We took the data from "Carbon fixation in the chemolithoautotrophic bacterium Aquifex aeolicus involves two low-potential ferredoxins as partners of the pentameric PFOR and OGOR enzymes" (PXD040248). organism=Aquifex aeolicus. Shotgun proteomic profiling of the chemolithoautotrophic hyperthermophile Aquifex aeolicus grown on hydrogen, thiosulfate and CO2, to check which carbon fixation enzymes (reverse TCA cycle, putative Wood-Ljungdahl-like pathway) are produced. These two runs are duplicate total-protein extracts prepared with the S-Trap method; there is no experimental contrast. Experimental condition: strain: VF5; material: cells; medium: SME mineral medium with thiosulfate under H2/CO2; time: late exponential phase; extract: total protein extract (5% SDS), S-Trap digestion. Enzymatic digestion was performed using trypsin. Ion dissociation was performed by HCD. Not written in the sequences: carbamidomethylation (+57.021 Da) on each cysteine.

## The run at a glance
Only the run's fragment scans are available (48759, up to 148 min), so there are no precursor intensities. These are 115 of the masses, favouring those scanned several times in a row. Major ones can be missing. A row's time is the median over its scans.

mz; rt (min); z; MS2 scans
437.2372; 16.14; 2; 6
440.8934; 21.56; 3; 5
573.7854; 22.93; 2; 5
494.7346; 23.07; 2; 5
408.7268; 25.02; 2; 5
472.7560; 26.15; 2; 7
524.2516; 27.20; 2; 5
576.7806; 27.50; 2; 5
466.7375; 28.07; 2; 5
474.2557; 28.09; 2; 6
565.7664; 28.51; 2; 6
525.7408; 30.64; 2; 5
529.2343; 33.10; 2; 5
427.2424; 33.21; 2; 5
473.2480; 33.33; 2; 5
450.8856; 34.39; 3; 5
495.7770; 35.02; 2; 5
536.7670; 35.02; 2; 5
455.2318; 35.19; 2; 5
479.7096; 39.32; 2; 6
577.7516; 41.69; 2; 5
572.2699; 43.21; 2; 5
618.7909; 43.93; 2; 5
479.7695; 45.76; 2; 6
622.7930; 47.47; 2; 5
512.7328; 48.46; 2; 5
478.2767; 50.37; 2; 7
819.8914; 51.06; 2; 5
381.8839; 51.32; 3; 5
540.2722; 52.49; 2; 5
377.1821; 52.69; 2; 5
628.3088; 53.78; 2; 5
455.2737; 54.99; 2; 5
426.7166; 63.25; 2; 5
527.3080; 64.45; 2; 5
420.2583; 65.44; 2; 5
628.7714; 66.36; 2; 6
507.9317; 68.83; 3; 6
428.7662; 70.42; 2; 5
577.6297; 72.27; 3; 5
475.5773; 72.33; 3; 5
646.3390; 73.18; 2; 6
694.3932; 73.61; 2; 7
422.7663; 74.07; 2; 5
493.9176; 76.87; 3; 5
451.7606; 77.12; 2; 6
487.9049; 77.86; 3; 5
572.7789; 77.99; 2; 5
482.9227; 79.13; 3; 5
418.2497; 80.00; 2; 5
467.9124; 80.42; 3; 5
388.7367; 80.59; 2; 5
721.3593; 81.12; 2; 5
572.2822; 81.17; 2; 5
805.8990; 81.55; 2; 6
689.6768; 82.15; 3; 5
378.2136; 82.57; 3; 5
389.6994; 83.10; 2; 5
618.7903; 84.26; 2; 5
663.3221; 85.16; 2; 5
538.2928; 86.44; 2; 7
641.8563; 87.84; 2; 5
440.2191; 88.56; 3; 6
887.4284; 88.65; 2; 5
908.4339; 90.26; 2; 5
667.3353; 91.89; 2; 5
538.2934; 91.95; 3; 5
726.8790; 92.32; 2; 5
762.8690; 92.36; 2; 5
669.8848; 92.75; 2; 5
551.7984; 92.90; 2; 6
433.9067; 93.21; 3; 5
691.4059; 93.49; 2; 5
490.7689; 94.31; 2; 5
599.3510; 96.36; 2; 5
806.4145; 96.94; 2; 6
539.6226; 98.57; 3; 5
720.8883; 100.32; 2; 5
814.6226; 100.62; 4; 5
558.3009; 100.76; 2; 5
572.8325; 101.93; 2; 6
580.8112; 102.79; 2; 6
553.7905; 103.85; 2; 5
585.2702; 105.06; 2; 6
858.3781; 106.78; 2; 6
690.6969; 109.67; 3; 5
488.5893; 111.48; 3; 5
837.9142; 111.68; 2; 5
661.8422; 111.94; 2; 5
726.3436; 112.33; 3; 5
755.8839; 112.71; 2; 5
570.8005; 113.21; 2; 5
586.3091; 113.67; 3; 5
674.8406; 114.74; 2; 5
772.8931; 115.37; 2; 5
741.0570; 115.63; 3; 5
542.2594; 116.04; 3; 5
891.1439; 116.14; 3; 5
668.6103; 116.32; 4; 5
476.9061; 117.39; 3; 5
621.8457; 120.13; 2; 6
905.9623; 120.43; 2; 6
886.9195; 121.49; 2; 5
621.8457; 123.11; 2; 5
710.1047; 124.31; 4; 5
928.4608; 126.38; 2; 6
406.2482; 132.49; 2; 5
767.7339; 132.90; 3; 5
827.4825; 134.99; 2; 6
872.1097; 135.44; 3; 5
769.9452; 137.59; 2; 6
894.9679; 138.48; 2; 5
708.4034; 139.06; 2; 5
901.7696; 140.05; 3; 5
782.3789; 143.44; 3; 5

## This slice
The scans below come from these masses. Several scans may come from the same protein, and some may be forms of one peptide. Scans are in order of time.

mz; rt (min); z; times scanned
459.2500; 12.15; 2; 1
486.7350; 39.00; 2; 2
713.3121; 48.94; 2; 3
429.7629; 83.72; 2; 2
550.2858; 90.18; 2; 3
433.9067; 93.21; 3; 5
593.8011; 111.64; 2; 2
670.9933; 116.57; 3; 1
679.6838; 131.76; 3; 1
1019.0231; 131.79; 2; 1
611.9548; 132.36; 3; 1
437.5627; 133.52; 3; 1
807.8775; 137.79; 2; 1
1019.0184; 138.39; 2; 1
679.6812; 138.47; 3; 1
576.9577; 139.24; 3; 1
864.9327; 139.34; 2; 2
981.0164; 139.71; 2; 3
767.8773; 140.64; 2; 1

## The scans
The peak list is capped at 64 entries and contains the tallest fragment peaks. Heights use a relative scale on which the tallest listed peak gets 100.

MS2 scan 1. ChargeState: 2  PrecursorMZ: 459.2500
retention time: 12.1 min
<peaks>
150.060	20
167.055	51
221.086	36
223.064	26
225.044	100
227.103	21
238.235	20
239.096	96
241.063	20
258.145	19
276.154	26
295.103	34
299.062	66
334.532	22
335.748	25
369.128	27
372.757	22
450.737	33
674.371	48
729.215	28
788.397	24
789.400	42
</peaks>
ID: KDVIGEEK (prob. 90%)
From: Lysine--tRNA ligase (lysS, O67258)
Peak labels:
b2-NH3	227.103
y2-H2O	258.145
y2	276.154
precursor-NH3 2+	450.737
y6	674.371
y7	789.400

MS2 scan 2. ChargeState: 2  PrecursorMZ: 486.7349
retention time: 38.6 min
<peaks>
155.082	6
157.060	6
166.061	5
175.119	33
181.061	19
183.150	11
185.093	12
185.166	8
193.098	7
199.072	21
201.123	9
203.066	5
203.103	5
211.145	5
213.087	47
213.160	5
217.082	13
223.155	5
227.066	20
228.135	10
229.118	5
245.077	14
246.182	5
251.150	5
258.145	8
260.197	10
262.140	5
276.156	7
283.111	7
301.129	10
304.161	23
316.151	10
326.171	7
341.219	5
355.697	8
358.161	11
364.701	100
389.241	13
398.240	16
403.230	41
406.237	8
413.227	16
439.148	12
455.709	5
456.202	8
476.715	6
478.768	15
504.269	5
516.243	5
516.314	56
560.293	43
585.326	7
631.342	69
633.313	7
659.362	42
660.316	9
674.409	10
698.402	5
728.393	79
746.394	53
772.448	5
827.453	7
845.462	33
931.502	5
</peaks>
ID: EDPDLVER (prob. 99%)
From: Lysine--tRNA ligase (lysS, O67258)
Peak labels:
y1	175.119
internal-DP-CO	185.093
internal-LV-CO	185.166
internal-DL-CO	201.123
internal-DP	213.087
internal-LV	213.160
a2	217.082
b2-H2O	227.066
internal-DL	229.118
b2	245.077
y2	304.161
internal-PDL	326.171
y6-H2O 2+	355.697
y6 2+	364.701
y3	403.230
b4-H2O	439.148
y4	516.314
y5	631.342
y6	728.393

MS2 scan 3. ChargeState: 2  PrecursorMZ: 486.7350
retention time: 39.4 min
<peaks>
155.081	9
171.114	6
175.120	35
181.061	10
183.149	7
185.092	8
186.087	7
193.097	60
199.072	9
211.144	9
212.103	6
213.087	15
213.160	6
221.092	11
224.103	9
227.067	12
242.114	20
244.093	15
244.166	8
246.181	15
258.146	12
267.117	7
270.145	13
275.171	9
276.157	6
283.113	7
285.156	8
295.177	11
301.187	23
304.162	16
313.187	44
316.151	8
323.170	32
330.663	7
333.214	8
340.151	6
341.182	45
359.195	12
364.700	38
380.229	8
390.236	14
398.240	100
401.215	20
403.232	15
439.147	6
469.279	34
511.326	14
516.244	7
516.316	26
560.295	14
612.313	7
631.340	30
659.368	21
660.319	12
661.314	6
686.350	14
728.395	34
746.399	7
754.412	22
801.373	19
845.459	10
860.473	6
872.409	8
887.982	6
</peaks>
The same precursor as scan 2. Shared peaks include scan 2's y1, y2, y3, y4, y5, y6 and y6 2+.
ID: EDPDLVER (prob. 99%)
From: Lysine--tRNA ligase (lysS, O67258)
Peak labels:
y1	175.120
b2-H2O	227.067
y2	304.162
y6 2+	364.700
y3	403.232
b4-H2O	439.147
y4	516.316
y5	631.340
y6	728.395

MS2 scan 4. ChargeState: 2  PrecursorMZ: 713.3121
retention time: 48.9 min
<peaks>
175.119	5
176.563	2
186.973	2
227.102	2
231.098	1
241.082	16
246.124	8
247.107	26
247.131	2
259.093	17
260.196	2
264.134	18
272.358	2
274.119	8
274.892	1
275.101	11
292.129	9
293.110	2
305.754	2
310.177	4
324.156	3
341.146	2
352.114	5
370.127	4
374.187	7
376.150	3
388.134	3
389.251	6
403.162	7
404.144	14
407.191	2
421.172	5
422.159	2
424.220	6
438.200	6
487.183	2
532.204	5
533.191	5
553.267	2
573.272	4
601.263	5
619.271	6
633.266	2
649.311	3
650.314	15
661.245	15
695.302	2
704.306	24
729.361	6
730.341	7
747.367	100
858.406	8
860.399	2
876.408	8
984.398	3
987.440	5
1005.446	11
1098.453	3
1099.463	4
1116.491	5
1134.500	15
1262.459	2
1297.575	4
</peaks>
ID: QYEEEPPENYK (prob. 99%)
From: Lysine--tRNA ligase (lysS, O67258)
Peak labels:
internal-EP	227.102
internal-EE-CO	231.098
internal-EE-H2O	241.082
internal-EE	259.093
a2	264.134
b2-H2O	274.119
b2-NH3	275.101
b2	292.129
y2	310.177
internal-EPP	324.156
internal-PEN	341.146
internal-EEE-H2O	370.127
y6 2+	374.187
internal-EEE	388.134
b3-H2O	403.162
b3-NH3	404.144
y3-NH3	407.191
b3	421.172
internal-YEE	422.159
y3	424.220
internal-PPEN	438.200
b4-H2O	532.204
b4-NH3	533.191
y4	553.267
internal-PPENY	601.263
y5	650.314
b5-H2O	661.245
precursor-H2O 2+	704.306
y6-H2O	729.361
y6-NH3	730.341
y6	747.367
y7-H2O	858.406
y7	876.408
b8-H2O	984.398
y8-H2O	987.440
y8	1005.446
b9-H2O	1098.453
b9-H2O isotope	1099.463
y9-H2O	1116.491
y9	1134.500
y10	1297.575

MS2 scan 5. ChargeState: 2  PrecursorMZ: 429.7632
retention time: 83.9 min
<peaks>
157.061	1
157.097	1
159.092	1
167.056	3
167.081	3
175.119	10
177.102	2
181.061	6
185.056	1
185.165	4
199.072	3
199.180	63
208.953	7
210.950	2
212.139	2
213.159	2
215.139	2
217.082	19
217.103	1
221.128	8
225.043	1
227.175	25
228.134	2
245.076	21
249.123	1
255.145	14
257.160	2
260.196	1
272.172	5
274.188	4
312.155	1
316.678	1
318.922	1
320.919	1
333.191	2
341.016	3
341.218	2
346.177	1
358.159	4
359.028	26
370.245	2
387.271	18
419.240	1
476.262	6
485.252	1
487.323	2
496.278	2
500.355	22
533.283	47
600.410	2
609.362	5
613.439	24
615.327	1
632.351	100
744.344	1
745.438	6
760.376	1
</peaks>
ID: LIVGGFPR (prob. 99%)
From: Lysine--tRNA ligase (lysS, O67258)
Peak labels:
internal-VG	157.097
y1	175.119
internal-IV-CO	185.165
a2	199.180
internal-IV	213.159
b2	227.175
y2-NH3	255.145
y2	272.172
y6 2+	316.678
y3	419.240
y4	476.262
y5	533.283
y6-NH3	615.327
y6	632.351
y7	745.438

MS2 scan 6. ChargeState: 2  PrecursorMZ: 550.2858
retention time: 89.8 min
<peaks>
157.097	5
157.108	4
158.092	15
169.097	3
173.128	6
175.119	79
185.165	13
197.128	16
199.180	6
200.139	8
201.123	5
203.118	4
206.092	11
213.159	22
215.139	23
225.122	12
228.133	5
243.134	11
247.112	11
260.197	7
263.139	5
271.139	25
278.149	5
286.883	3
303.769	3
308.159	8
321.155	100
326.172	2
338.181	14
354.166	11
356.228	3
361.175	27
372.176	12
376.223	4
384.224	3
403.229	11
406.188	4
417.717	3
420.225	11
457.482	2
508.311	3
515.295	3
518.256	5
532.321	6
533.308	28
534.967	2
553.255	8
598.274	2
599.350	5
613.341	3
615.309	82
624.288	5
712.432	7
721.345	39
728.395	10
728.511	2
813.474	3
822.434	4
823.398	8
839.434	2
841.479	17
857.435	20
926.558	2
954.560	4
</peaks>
ID: ELEIPDVER (prob. 99%)
From: Lysine--tRNA ligase (lysS, O67258)
Peak labels:
y1-H2O	157.108
y1-NH3	158.092
y1	175.119
a2	215.139
b2-H2O	225.122
b2	243.134
y5 2+	308.159
internal-IPD	326.172
b3-H2O	354.166
b3	372.176
y3	403.229
y4	518.256
y5	615.309
y6	728.395
y7	857.435

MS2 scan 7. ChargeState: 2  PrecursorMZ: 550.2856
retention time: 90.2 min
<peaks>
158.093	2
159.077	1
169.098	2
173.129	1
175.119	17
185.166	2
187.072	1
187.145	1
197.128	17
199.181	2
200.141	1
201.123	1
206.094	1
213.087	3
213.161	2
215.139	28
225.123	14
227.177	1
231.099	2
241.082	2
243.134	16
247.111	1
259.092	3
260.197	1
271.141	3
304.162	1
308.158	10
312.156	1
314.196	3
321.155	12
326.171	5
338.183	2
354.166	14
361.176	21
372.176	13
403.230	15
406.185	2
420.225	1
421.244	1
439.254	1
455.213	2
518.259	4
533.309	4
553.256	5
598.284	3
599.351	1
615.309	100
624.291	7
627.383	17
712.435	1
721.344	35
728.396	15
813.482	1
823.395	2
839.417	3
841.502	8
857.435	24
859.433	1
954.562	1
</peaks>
Same precursor as scan 6 and at about the same time. The peaks in common include scan 6's b3, y1, y3, y4, y5, y5 2+, y6 and y7.
ID: ELEIPDVER (prob. 99%)
From: Lysine--tRNA ligase (lysS, O67258)
Peak labels:
y1-NH3	158.093
y1	175.119
internal-PD	213.087
a2	215.139
b2-H2O	225.123
b2	243.134
y2	304.162
y5 2+	308.158
internal-PDV	312.156
internal-IPD	326.171
b3-H2O	354.166
b3	372.176
y3	403.230
internal-EIPD	455.213
y4	518.259
y5-NH3	598.284
y5	615.309
y6	728.396
y7	857.435

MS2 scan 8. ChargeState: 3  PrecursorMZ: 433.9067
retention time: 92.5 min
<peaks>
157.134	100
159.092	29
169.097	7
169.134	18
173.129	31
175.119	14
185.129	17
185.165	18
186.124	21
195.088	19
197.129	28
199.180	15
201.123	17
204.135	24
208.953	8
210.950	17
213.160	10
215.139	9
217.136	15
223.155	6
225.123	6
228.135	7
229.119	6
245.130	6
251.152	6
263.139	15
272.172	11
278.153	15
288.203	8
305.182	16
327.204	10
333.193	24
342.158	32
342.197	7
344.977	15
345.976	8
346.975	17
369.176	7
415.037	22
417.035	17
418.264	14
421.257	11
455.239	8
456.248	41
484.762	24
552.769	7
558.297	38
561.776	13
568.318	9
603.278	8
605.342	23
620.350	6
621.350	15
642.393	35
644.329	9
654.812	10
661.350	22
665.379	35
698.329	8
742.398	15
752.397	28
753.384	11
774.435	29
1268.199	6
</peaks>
ID: AIFGHIQDLTGK (prob. 99%)
From: Lysine--tRNA ligase (lysS, O67258)
Peak labels:
a2	157.134
b2	185.129
y2-H2O	186.124
y4-NH3 2+	201.123
y2	204.135
y3	305.182
internal-FGH	342.158
y4	418.264
internal-IFGH	455.239
y8 2+	456.248
y9 2+	484.762
y10 2+	558.297
b6-H2O	621.350
y6-NH3	644.329
y6	661.350
y7	774.435

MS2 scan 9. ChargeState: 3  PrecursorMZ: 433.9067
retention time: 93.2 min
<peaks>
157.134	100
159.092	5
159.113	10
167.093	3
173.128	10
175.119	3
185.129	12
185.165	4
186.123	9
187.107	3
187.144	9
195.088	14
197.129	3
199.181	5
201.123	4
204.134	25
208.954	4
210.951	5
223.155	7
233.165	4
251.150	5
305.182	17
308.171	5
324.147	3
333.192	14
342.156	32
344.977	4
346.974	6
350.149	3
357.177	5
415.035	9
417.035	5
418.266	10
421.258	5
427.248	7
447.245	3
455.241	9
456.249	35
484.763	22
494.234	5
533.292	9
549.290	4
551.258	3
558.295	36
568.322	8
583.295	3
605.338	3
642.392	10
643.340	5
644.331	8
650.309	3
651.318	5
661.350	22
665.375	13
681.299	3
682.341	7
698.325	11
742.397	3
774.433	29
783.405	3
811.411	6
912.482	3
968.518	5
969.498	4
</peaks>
Same precursor as scan 8. Shared peaks include that scan's y2, y3, y4, y6, y7, y8 2+, y9 2+ and y10 2+.
ID: AIFGHIQDLTGK (prob. 99%)
From: Lysine--tRNA ligase (lysS, O67258)
Peak labels:
a2	157.134
internal-GH-CO	167.093
b2	185.129
y2-H2O	186.123
y2-NH3	187.107
internal-GH	195.088
y4-NH3 2+	201.123
y2	204.134
internal-HI-CO	223.155
internal-HI	251.150
y3	305.182
internal-GHI	308.171
internal-FGH	342.156
internal-IQD	357.177
y4	418.266
y8-H2O 2+	447.245
internal-IFGH	455.241
y8 2+	456.249
y9 2+	484.763
internal-HIQD	494.234
y5	533.292
y10-H2O 2+	549.290
y10 2+	558.295
y6-H2O	643.340
y6-NH3	644.331
y6	661.350
y7	774.433
y9	968.518

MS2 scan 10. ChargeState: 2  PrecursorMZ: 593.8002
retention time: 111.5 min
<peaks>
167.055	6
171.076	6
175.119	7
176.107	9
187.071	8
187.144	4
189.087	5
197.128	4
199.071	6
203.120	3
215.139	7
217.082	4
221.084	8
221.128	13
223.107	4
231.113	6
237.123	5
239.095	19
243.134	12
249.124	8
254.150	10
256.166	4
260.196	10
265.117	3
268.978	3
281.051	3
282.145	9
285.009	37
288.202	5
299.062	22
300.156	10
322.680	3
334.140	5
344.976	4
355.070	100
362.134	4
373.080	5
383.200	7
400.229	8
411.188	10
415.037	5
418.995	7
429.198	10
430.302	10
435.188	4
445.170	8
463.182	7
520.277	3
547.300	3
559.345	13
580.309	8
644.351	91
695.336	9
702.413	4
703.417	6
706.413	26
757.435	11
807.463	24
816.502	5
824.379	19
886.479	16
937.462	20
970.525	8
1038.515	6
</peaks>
ID: ESYTFEGILK (prob. 99%)
From: Lysine--tRNA ligase (lysS, O67258)
Peak labels:
a2	189.087
b2-H2O	199.071
b2	217.082
y2	260.196
b3-H2O	362.134
y4	430.302
b4-H2O	463.182
y9-H2O 2+	520.277
y5	559.345
y6	706.413
y7	807.463
y8	970.525

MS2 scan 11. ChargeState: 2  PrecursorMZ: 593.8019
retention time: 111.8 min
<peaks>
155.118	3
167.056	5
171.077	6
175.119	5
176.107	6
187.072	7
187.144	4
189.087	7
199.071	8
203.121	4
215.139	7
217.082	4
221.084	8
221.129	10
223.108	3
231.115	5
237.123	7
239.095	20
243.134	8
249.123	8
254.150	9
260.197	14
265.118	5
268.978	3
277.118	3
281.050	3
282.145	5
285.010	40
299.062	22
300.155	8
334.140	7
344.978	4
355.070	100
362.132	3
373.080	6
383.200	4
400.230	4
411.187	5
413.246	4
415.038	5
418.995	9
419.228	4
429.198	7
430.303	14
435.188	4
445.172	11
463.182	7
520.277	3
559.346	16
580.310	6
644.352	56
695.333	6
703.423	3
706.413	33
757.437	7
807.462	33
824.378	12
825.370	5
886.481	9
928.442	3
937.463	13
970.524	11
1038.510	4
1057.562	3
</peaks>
Same precursor as scan 10 and at about the same time. Recurring here: that scan's b2, y2, y4, y5, y6, y7 and y8.
ID: ESYTFEGILK (prob. 99%)
From: Lysine--tRNA ligase (lysS, O67258)
Peak labels:
a2	189.087
b2-H2O	199.071
b2	217.082
y2	260.197
internal-EGI-H2O	282.145
internal-EGI	300.155
internal-FEG	334.140
b3-H2O	362.132
y4	430.303
internal-TFEG	435.188
b4-H2O	463.182
y9-H2O 2+	520.277
y5	559.346
y6	706.413
y7	807.462
y8	970.524
y9	1057.562

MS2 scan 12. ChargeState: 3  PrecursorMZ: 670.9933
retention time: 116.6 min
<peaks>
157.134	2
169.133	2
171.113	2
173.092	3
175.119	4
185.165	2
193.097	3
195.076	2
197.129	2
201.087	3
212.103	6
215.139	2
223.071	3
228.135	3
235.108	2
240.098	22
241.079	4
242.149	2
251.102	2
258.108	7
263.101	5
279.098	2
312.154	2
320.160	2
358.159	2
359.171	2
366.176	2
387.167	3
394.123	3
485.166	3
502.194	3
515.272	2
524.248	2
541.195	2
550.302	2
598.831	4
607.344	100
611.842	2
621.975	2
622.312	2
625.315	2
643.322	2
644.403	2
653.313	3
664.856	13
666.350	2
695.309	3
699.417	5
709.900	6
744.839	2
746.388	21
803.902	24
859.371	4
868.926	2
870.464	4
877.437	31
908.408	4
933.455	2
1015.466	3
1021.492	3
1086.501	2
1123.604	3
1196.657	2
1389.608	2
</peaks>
ID: EQFDYDPNFRPVSLAGR (prob. 90%)
From: Lysine--tRNA ligase (lysS, O67258)
Peak labels:
internal-PV-CO	169.133
y1	175.119
internal-PV	197.129
internal-PN	212.103
internal-FD-CO	235.108
b2-H2O	240.098
b2-NH3	241.079
internal-LAG	242.149
internal-DY-CO	251.102
b2	258.108
internal-FD	263.101
internal-DY	279.098
internal-PNF	359.171
b3-H2O	387.167
internal-DYD	394.123
b4-H2O	502.194
internal-PNFR	515.272
internal-FDYD	541.195
y10-NH3 2+	550.302
y11-NH3 2+	598.831
y11 2+	607.344
y12 2+	664.856
y7	699.417
y13 2+	746.388
y14 2+	803.902
y15-NH3 2+	868.926
y15 2+	877.437
y11-NH3	1196.657
Likely co-fragmented peptide: GLGIAIVSTDAGVMTDHEAR (3+, m/z 671.67): b2 171.113, b3 228.135, y7 859.371, y9 1015.466, y10 1086.501, y13 1389.608

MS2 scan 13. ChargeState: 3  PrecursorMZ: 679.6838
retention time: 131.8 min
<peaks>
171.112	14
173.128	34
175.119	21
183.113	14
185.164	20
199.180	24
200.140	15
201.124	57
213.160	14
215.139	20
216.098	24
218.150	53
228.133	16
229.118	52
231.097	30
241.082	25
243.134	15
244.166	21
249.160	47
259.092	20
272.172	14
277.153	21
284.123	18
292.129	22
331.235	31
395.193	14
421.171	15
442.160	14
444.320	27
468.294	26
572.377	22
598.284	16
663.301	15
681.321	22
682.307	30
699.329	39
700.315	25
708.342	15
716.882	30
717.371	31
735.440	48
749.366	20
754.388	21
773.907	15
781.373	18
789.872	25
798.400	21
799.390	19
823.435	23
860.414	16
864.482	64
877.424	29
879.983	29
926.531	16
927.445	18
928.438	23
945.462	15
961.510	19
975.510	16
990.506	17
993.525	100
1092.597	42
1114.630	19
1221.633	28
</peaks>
ID: TNTGELTVEVEEYQLLAK (prob. 99%)
From: Lysine--tRNA ligase (lysS, O67258)
Peak labels:
y2-H2O	200.140
y2-NH3	201.124
internal-LT	215.139
b2	216.098
y2	218.150
internal-VE	229.118
internal-EE-CO	231.097
internal-EE-H2O	241.082
internal-EL	243.134
internal-EE	259.092
internal-YQ	292.129
y3	331.235
internal-EYQ	421.171
y4	444.320
y5	572.377
b6-H2O	598.284
b7-H2O	699.329
b7-NH3	700.315
y6	735.440
b8-H2O	798.400
b8-NH3	799.390
y14-H2O 2+	823.435
y7	864.482
b9-H2O	927.445
b9	945.462
y8-H2O	975.510
y8	993.525
y9	1092.597
y10	1221.633

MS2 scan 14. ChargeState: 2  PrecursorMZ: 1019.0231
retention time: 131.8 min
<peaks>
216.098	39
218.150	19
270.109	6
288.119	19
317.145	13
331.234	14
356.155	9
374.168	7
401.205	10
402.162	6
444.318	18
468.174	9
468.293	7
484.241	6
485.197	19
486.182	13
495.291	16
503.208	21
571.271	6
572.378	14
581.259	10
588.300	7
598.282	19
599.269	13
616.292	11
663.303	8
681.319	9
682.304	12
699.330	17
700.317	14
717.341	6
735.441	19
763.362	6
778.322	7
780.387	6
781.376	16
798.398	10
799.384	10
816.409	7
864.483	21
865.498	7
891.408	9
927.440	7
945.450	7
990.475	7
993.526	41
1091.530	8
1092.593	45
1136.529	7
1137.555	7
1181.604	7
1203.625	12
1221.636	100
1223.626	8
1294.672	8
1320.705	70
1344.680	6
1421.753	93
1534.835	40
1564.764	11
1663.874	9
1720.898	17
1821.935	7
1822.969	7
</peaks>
The same neutral mass as scan 13, at another charge and at about the same time. The peaks in common include that scan's y3, y4, y5, y6, y7, y8, y9 and y10.
ID: TNTGELTVEVEEYQLLAK (prob. 99%)
From: Lysine--tRNA ligase (lysS, O67258)
Peak labels:
b2	216.098
y2	218.150
internal-TGE-H2O	270.109
internal-TGE	288.119
b3	317.145
y3	331.234
b4-H2O	356.155
b4	374.168
internal-TGEL	401.205
internal-NTGE	402.162
y4	444.318
b5-H2O	485.197
b5-NH3	486.182
b5	503.208
y5	572.378
a6	588.300
b6-H2O	598.282
b6-NH3	599.269
b6	616.292
b7-H2O	699.330
b7-NH3	700.317
b7	717.341
y6	735.441
b8-H2O	798.398
b8-NH3	799.384
b8	816.409
y7	864.483
b9-H2O	927.440
b9	945.450
y8	993.526
y9	1092.593
y10-H2O	1203.625
y10	1221.636
y11	1320.705
y12	1421.753
y13	1534.835
y14	1663.874
y15	1720.898
y16	1821.935

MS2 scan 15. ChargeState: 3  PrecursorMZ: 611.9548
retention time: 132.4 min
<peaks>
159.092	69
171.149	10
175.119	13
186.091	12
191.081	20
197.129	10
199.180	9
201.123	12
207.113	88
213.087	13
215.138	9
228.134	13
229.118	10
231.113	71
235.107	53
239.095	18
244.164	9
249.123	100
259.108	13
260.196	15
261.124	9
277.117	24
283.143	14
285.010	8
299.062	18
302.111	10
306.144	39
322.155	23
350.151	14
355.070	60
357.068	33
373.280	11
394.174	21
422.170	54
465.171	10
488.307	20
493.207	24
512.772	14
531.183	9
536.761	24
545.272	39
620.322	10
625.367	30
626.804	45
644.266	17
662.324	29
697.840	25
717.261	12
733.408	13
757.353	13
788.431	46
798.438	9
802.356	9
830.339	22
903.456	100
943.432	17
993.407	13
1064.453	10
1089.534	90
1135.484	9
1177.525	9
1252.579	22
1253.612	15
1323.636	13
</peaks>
ID: EFYAAYWDYHDLIK (prob. 99%)
From: Lysine--tRNA ligase (lysS, O67258)
Peak labels:
immonium W	159.092
internal-DL-CO	201.123
internal-YA-CO	207.113
internal-DL	229.118
internal-YA	235.107
a2	249.123
b2-H2O	259.108
y2	260.196
b2	277.117
internal-WD	302.111
internal-YAA	306.144
internal-YW-CO	322.155
internal-YW	350.151
y3	373.280
b3-H2O	422.170
y4	488.307
b4-H2O	493.207
internal-DYHD	531.183
y8-NH3 2+	536.761
y8 2+	545.272
y5	625.367
y9 2+	626.804
y10 2+	662.324
y11 2+	697.840
y6	788.431
y7	903.456
y8	1089.534
y10	1323.636

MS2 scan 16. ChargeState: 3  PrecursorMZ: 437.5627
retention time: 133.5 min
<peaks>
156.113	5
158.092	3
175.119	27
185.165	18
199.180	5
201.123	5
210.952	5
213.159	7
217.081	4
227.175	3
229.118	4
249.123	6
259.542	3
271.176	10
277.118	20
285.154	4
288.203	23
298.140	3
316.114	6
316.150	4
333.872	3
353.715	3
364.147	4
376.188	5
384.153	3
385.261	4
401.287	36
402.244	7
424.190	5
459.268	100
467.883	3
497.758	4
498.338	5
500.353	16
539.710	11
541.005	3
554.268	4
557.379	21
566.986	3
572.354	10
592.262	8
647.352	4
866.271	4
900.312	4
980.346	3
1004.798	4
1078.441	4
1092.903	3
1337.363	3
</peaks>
ID: FEVTDFIGNIR (prob. 99%)
From: Lysine--tRNA ligase (lysS, O67258)
Peak labels:
y1-NH3	158.092
y1	175.119
internal-VT	201.123
internal-TD	217.081
internal-EV	229.118
a2	249.123
y2-NH3	271.176
b2	277.118
internal-IGN	285.154
y2	288.203
internal-VTD-H2O	298.140
internal-VTD	316.150
internal-TDF	364.147
b3	376.188
y3	402.244
y4	459.268
y5	572.354
b5	592.262

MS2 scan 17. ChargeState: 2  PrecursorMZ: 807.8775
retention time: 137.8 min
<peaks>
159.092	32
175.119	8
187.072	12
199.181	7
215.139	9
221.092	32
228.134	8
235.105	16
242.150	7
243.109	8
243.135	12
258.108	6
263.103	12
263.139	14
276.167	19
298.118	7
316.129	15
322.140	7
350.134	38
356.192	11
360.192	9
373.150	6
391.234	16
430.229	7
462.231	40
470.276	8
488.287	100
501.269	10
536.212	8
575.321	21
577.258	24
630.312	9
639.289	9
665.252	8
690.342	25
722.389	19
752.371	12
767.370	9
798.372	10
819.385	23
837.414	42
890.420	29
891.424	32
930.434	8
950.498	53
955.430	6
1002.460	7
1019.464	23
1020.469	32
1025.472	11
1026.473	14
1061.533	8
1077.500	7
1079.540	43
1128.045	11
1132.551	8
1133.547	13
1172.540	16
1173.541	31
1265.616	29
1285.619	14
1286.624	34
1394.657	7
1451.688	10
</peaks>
ID: YGEWELDFSPPFK (prob. 99%)
From: Lysine--tRNA ligase (lysS, O67258)
Peak labels:
immonium W	159.092
internal-GE	187.072
internal-EL-CO	215.139
b2	221.092
internal-EL	243.135
internal-DF	263.103
internal-EW-H2O	298.118
internal-EW	316.129
a3	322.140
b3	350.134
internal-GEW	373.150
y3	391.234
y4-H2O	470.276
y4	488.287
b4	536.212
y5	575.321
b5	665.252
y6	722.389
y7	837.414
y8	950.498
y9-H2O	1061.533
y9	1079.540
y10	1265.616
y11	1394.657
y12	1451.688
Likely co-fragmented peptide: INQLLQEAGEKPLDNIPHTYHILEWFYHEAGPEK (5+, m/z 806.81): b2 228.134, b3 356.192, y4 430.229, y5 501.269, y6 630.312, y7 767.370, y8 930.434, y9 1077.500

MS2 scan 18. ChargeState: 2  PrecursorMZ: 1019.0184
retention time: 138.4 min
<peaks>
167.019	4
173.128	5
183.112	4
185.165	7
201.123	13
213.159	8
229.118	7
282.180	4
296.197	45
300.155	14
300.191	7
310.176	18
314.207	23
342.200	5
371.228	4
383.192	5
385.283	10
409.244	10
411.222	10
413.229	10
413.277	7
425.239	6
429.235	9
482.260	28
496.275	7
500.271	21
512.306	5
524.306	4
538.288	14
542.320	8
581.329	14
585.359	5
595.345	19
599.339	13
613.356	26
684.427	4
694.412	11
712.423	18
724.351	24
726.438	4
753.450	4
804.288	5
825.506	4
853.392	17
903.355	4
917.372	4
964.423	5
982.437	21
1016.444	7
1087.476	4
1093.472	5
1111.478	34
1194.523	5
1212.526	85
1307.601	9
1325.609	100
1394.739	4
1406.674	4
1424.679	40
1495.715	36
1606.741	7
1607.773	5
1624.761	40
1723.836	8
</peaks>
ID: LSLVEAVLTEEEGEEVYK (prob. 99%)
From: Lysine--tRNA ligase (lysS, O67258)
Peak labels:
a2	173.128
b2-H2O	183.112
internal-LV-CO	185.165
b2	201.123
internal-LV	213.159
internal-VE	229.118
internal-SLV-H2O	282.180
b3-H2O	296.197
internal-VEA	300.155
internal-SLV	300.191
y2	310.176
b3	314.207
internal-LVE	342.200
a4	385.283
y3	409.244
b4	413.277
internal-SLVE	429.235
b5-H2O	524.306
y4	538.288
b5	542.320
a6	585.359
b6-H2O	595.345
b6	613.356
a7	684.427
b7-H2O	694.412
b7	712.423
y6	724.351
b8	825.506
y7	853.392
y8-H2O	964.423
y8	982.437
y9-H2O	1093.472
y9	1111.478
y10-H2O	1194.523
y10	1212.526
y11-H2O	1307.601
y11	1325.609
y12-H2O	1406.674
y12	1424.679
y13	1495.715
y14-H2O	1606.741
y14	1624.761
y15	1723.836

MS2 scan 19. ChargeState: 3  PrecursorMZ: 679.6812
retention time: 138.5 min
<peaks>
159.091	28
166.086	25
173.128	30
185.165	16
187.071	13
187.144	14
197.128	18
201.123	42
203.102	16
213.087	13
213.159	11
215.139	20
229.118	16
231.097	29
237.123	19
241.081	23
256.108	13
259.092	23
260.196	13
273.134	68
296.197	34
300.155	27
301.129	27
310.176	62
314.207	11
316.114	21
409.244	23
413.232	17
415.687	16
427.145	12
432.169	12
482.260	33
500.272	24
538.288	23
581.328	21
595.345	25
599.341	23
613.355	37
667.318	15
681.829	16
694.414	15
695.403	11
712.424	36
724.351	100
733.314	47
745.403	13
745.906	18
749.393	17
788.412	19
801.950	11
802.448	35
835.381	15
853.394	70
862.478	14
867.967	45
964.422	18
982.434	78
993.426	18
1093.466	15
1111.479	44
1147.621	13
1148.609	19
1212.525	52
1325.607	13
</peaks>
The same neutral mass as scan 18, at another charge and at about the same time. Shared peaks include that scan's y3, y4, y6, y7, y8, y9, y10 and y11.
ID: LSLVEAVLTEEEGEEVYK (prob. 99%)
From: Lysine--tRNA ligase (lysS, O67258)
Peak labels:
a2	173.128
internal-LV-CO	185.165
internal-EG	187.071
internal-LT-CO	187.144
internal-LT-H2O	197.128
b2	201.123
internal-TE-CO	203.102
internal-TE-H2O	213.087
internal-LV	213.159
internal-LT	215.139
internal-VE	229.118
internal-TE	231.097
internal-EE-H2O	241.081
internal-EE	259.092
b3-H2O	296.197
internal-VEA	300.155
y2	310.176
b3	314.207
internal-EEG	316.114
y3	409.244
y4	538.288
b6-H2O	595.345
b6	613.355
b7-H2O	694.414
b7	712.424
y6	724.351
y7-H2O	835.381
y7	853.394
y8-H2O	964.422
y8	982.434
y9-H2O	1093.466
y9	1111.479
y10	1212.525
y11	1325.607

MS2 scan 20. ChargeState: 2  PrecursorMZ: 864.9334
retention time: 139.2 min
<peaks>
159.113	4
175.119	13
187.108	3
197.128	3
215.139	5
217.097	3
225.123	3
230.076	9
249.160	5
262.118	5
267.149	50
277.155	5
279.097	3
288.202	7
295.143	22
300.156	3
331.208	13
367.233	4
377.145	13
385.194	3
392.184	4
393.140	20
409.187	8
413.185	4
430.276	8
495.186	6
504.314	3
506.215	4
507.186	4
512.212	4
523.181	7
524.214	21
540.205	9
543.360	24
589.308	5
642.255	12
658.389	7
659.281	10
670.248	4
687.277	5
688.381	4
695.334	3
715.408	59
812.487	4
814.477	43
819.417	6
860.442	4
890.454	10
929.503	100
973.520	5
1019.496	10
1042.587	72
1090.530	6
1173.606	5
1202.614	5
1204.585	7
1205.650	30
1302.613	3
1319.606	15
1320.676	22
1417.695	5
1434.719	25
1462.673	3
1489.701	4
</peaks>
ID: FFNDYIDVGDIVGVR (prob. 99%)
From: Lysine--tRNA ligase (lysS, O67258)
Peak labels:
y1	175.119
internal-ND	230.076
internal-YI-CO	249.160
internal-FN	262.118
a2	267.149
internal-YI	277.155
internal-DY	279.097
b2	295.143
y3	331.208
internal-FND	377.145
internal-NDY	393.140
b3	409.187
y4	430.276
b4-NH3	507.186
b4	524.214
internal-FNDY	540.205
y5	543.360
y6	658.389
a5	659.281
b5-NH3	670.248
b5	687.277
y7	715.408
y8	814.477
y9	929.503
y10	1042.587
y11	1205.650
y12	1320.676
y13-NH3	1417.695
y13	1434.719

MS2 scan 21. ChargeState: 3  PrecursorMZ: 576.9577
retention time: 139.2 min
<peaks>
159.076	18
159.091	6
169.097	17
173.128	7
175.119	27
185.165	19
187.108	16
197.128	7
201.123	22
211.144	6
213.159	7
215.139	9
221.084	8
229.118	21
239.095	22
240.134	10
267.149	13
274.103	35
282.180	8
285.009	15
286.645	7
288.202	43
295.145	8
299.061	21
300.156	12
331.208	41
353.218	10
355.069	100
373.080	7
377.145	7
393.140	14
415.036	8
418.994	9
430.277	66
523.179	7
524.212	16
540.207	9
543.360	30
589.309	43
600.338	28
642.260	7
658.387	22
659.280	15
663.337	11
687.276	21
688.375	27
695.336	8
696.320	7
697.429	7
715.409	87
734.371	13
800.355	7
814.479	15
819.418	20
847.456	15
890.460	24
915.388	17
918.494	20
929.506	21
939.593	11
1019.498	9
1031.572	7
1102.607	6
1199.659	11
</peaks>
Same neutral mass as scan 20, in a different charge state and at about the same time. The peaks in common include that scan's y1, y3, y4, y5, y6, y7, y8 and y9.
ID: FFNDYIDVGDIVGVR (prob. 99%)
From: Lysine--tRNA ligase (lysS, O67258)
Peak labels:
y1	175.119
a2	267.149
b2	295.145
y3	331.208
internal-FND	377.145
internal-NDY	393.140
y4	430.277
b4	524.212
internal-FNDY	540.207
y5	543.360
y6	658.387
a5	659.280
b5	687.276
y7	715.409
b6	800.355
y8	814.479
b7	915.388
y9	929.506
Likely co-fragmented peptide: ELGIDNAEAMVWDLR (3+, m/z 577.95): y2 288.202, b3 300.156, y4 589.309, y5 688.375, y6 819.418, y7 890.460, y8 1019.498

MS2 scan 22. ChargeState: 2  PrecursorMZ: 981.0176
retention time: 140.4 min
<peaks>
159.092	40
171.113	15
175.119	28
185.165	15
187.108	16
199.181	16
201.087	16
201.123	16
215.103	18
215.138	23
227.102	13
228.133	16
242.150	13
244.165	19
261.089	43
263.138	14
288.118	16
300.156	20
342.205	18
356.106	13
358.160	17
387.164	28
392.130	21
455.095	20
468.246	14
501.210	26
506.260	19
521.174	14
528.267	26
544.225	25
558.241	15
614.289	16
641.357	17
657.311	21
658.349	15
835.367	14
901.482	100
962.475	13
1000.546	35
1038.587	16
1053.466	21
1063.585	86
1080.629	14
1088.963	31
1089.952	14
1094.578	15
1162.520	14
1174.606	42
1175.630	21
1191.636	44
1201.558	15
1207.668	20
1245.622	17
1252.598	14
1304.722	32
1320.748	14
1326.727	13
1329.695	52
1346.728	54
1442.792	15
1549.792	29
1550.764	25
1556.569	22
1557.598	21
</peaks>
ID: VAEEDLIQPTFVIDFPK (prob. 99%)
From: Lysine--tRNA ligase (lysS, O67258)
Peak labels:
b2	171.113
y2	244.165
b3	300.156
internal-EDL	358.160
y4	506.260
b5	544.225
b6	657.311
y9	1063.585
y10-NH3	1174.606
y10	1191.636
y11	1304.722
Likely co-fragmented peptide: MEMELSEIVPQELWTK (2+, m/z 981.98): b2 261.089, b3 392.130, b4 521.174, y7 901.482, y8 1000.546, y12 1442.792

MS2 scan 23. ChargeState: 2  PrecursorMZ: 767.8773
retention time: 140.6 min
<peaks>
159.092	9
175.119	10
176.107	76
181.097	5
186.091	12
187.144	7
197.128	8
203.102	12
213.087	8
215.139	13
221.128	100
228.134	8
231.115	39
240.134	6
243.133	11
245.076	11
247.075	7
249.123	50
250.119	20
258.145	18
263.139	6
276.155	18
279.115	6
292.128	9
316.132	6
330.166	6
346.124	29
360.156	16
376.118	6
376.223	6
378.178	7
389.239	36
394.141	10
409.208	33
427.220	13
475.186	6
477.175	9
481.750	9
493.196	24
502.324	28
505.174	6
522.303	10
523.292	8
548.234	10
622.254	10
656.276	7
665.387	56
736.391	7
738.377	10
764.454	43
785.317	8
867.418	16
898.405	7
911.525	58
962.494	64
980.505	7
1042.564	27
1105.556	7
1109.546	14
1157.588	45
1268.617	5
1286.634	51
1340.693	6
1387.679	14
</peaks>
ID: FTEDMFVYLLEK (prob. 99%)
From: Lysine--tRNA ligase (lysS, O67258)
Peak labels:
internal-LE-CO	215.139
a2	221.128
b2-H2O	231.115
internal-LE	243.133
internal-ED	245.076
internal-DM	247.075
b2	249.123
y2-H2O	258.145
internal-VY	263.139
y2	276.155
internal-MF	279.115
internal-TED	346.124
b3-H2O	360.156
internal-EDM	376.118
internal-VYL	376.223
y3	389.239
internal-DMF	394.141
b4-H2O	475.186
b4	493.196
y4	502.324
internal-FVYL	523.292
y5	665.387
y6	764.454
y7	911.525
y8	1042.564
y9	1157.588
y10-H2O	1268.617
y10	1286.634
y11	1387.679

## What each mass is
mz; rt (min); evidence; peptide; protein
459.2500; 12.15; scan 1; KDVIGEEK; lysS
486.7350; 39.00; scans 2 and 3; EDPDLVER; lysS
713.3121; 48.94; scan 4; QYEEEPPENYK; lysS
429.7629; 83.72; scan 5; LIVGGFPR; lysS
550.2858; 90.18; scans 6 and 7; ELEIPDVER; lysS
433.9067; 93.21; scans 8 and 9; AIFGHIQDLTGK; lysS
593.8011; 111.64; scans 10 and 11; ESYTFEGILK; lysS
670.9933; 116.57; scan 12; EQFDYDPNFRPVSLAGR; lysS
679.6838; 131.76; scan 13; TNTGELTVEVEEYQLLAK; lysS
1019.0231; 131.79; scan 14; TNTGELTVEVEEYQLLAK; lysS
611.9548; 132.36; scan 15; EFYAAYWDYHDLIK; lysS
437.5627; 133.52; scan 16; FEVTDFIGNIR; lysS
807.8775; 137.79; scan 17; YGEWELDFSPPFK; lysS
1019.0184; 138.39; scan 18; LSLVEAVLTEEEGEEVYK; lysS
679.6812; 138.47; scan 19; LSLVEAVLTEEEGEEVYK; lysS
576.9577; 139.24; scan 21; FFNDYIDVGDIVGVR; lysS
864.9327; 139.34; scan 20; FFNDYIDVGDIVGVR; lysS
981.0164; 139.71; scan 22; VAEEDLIQPTFVIDFPK; lysS
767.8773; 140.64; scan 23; FTEDMFVYLLEK; lysS

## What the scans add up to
- Scans 1, 2, 3, 4, 5, 6, 7, 8, 9, 10, 11, 12, 13, 14, 15, 16, 17, 18, 19, 20, 21, 22 and 23: 16 peptides of Lysine--tRNA ligase (lysS, O67258). These scans cover residues 44-54, 56-66, 108-117, 123-140, 143-159, 169-180, 187-194, 197-211, 217-234, 333-340, 365-390, 399-411, 443-451, 465-481 and 492-499 of its 597 residues.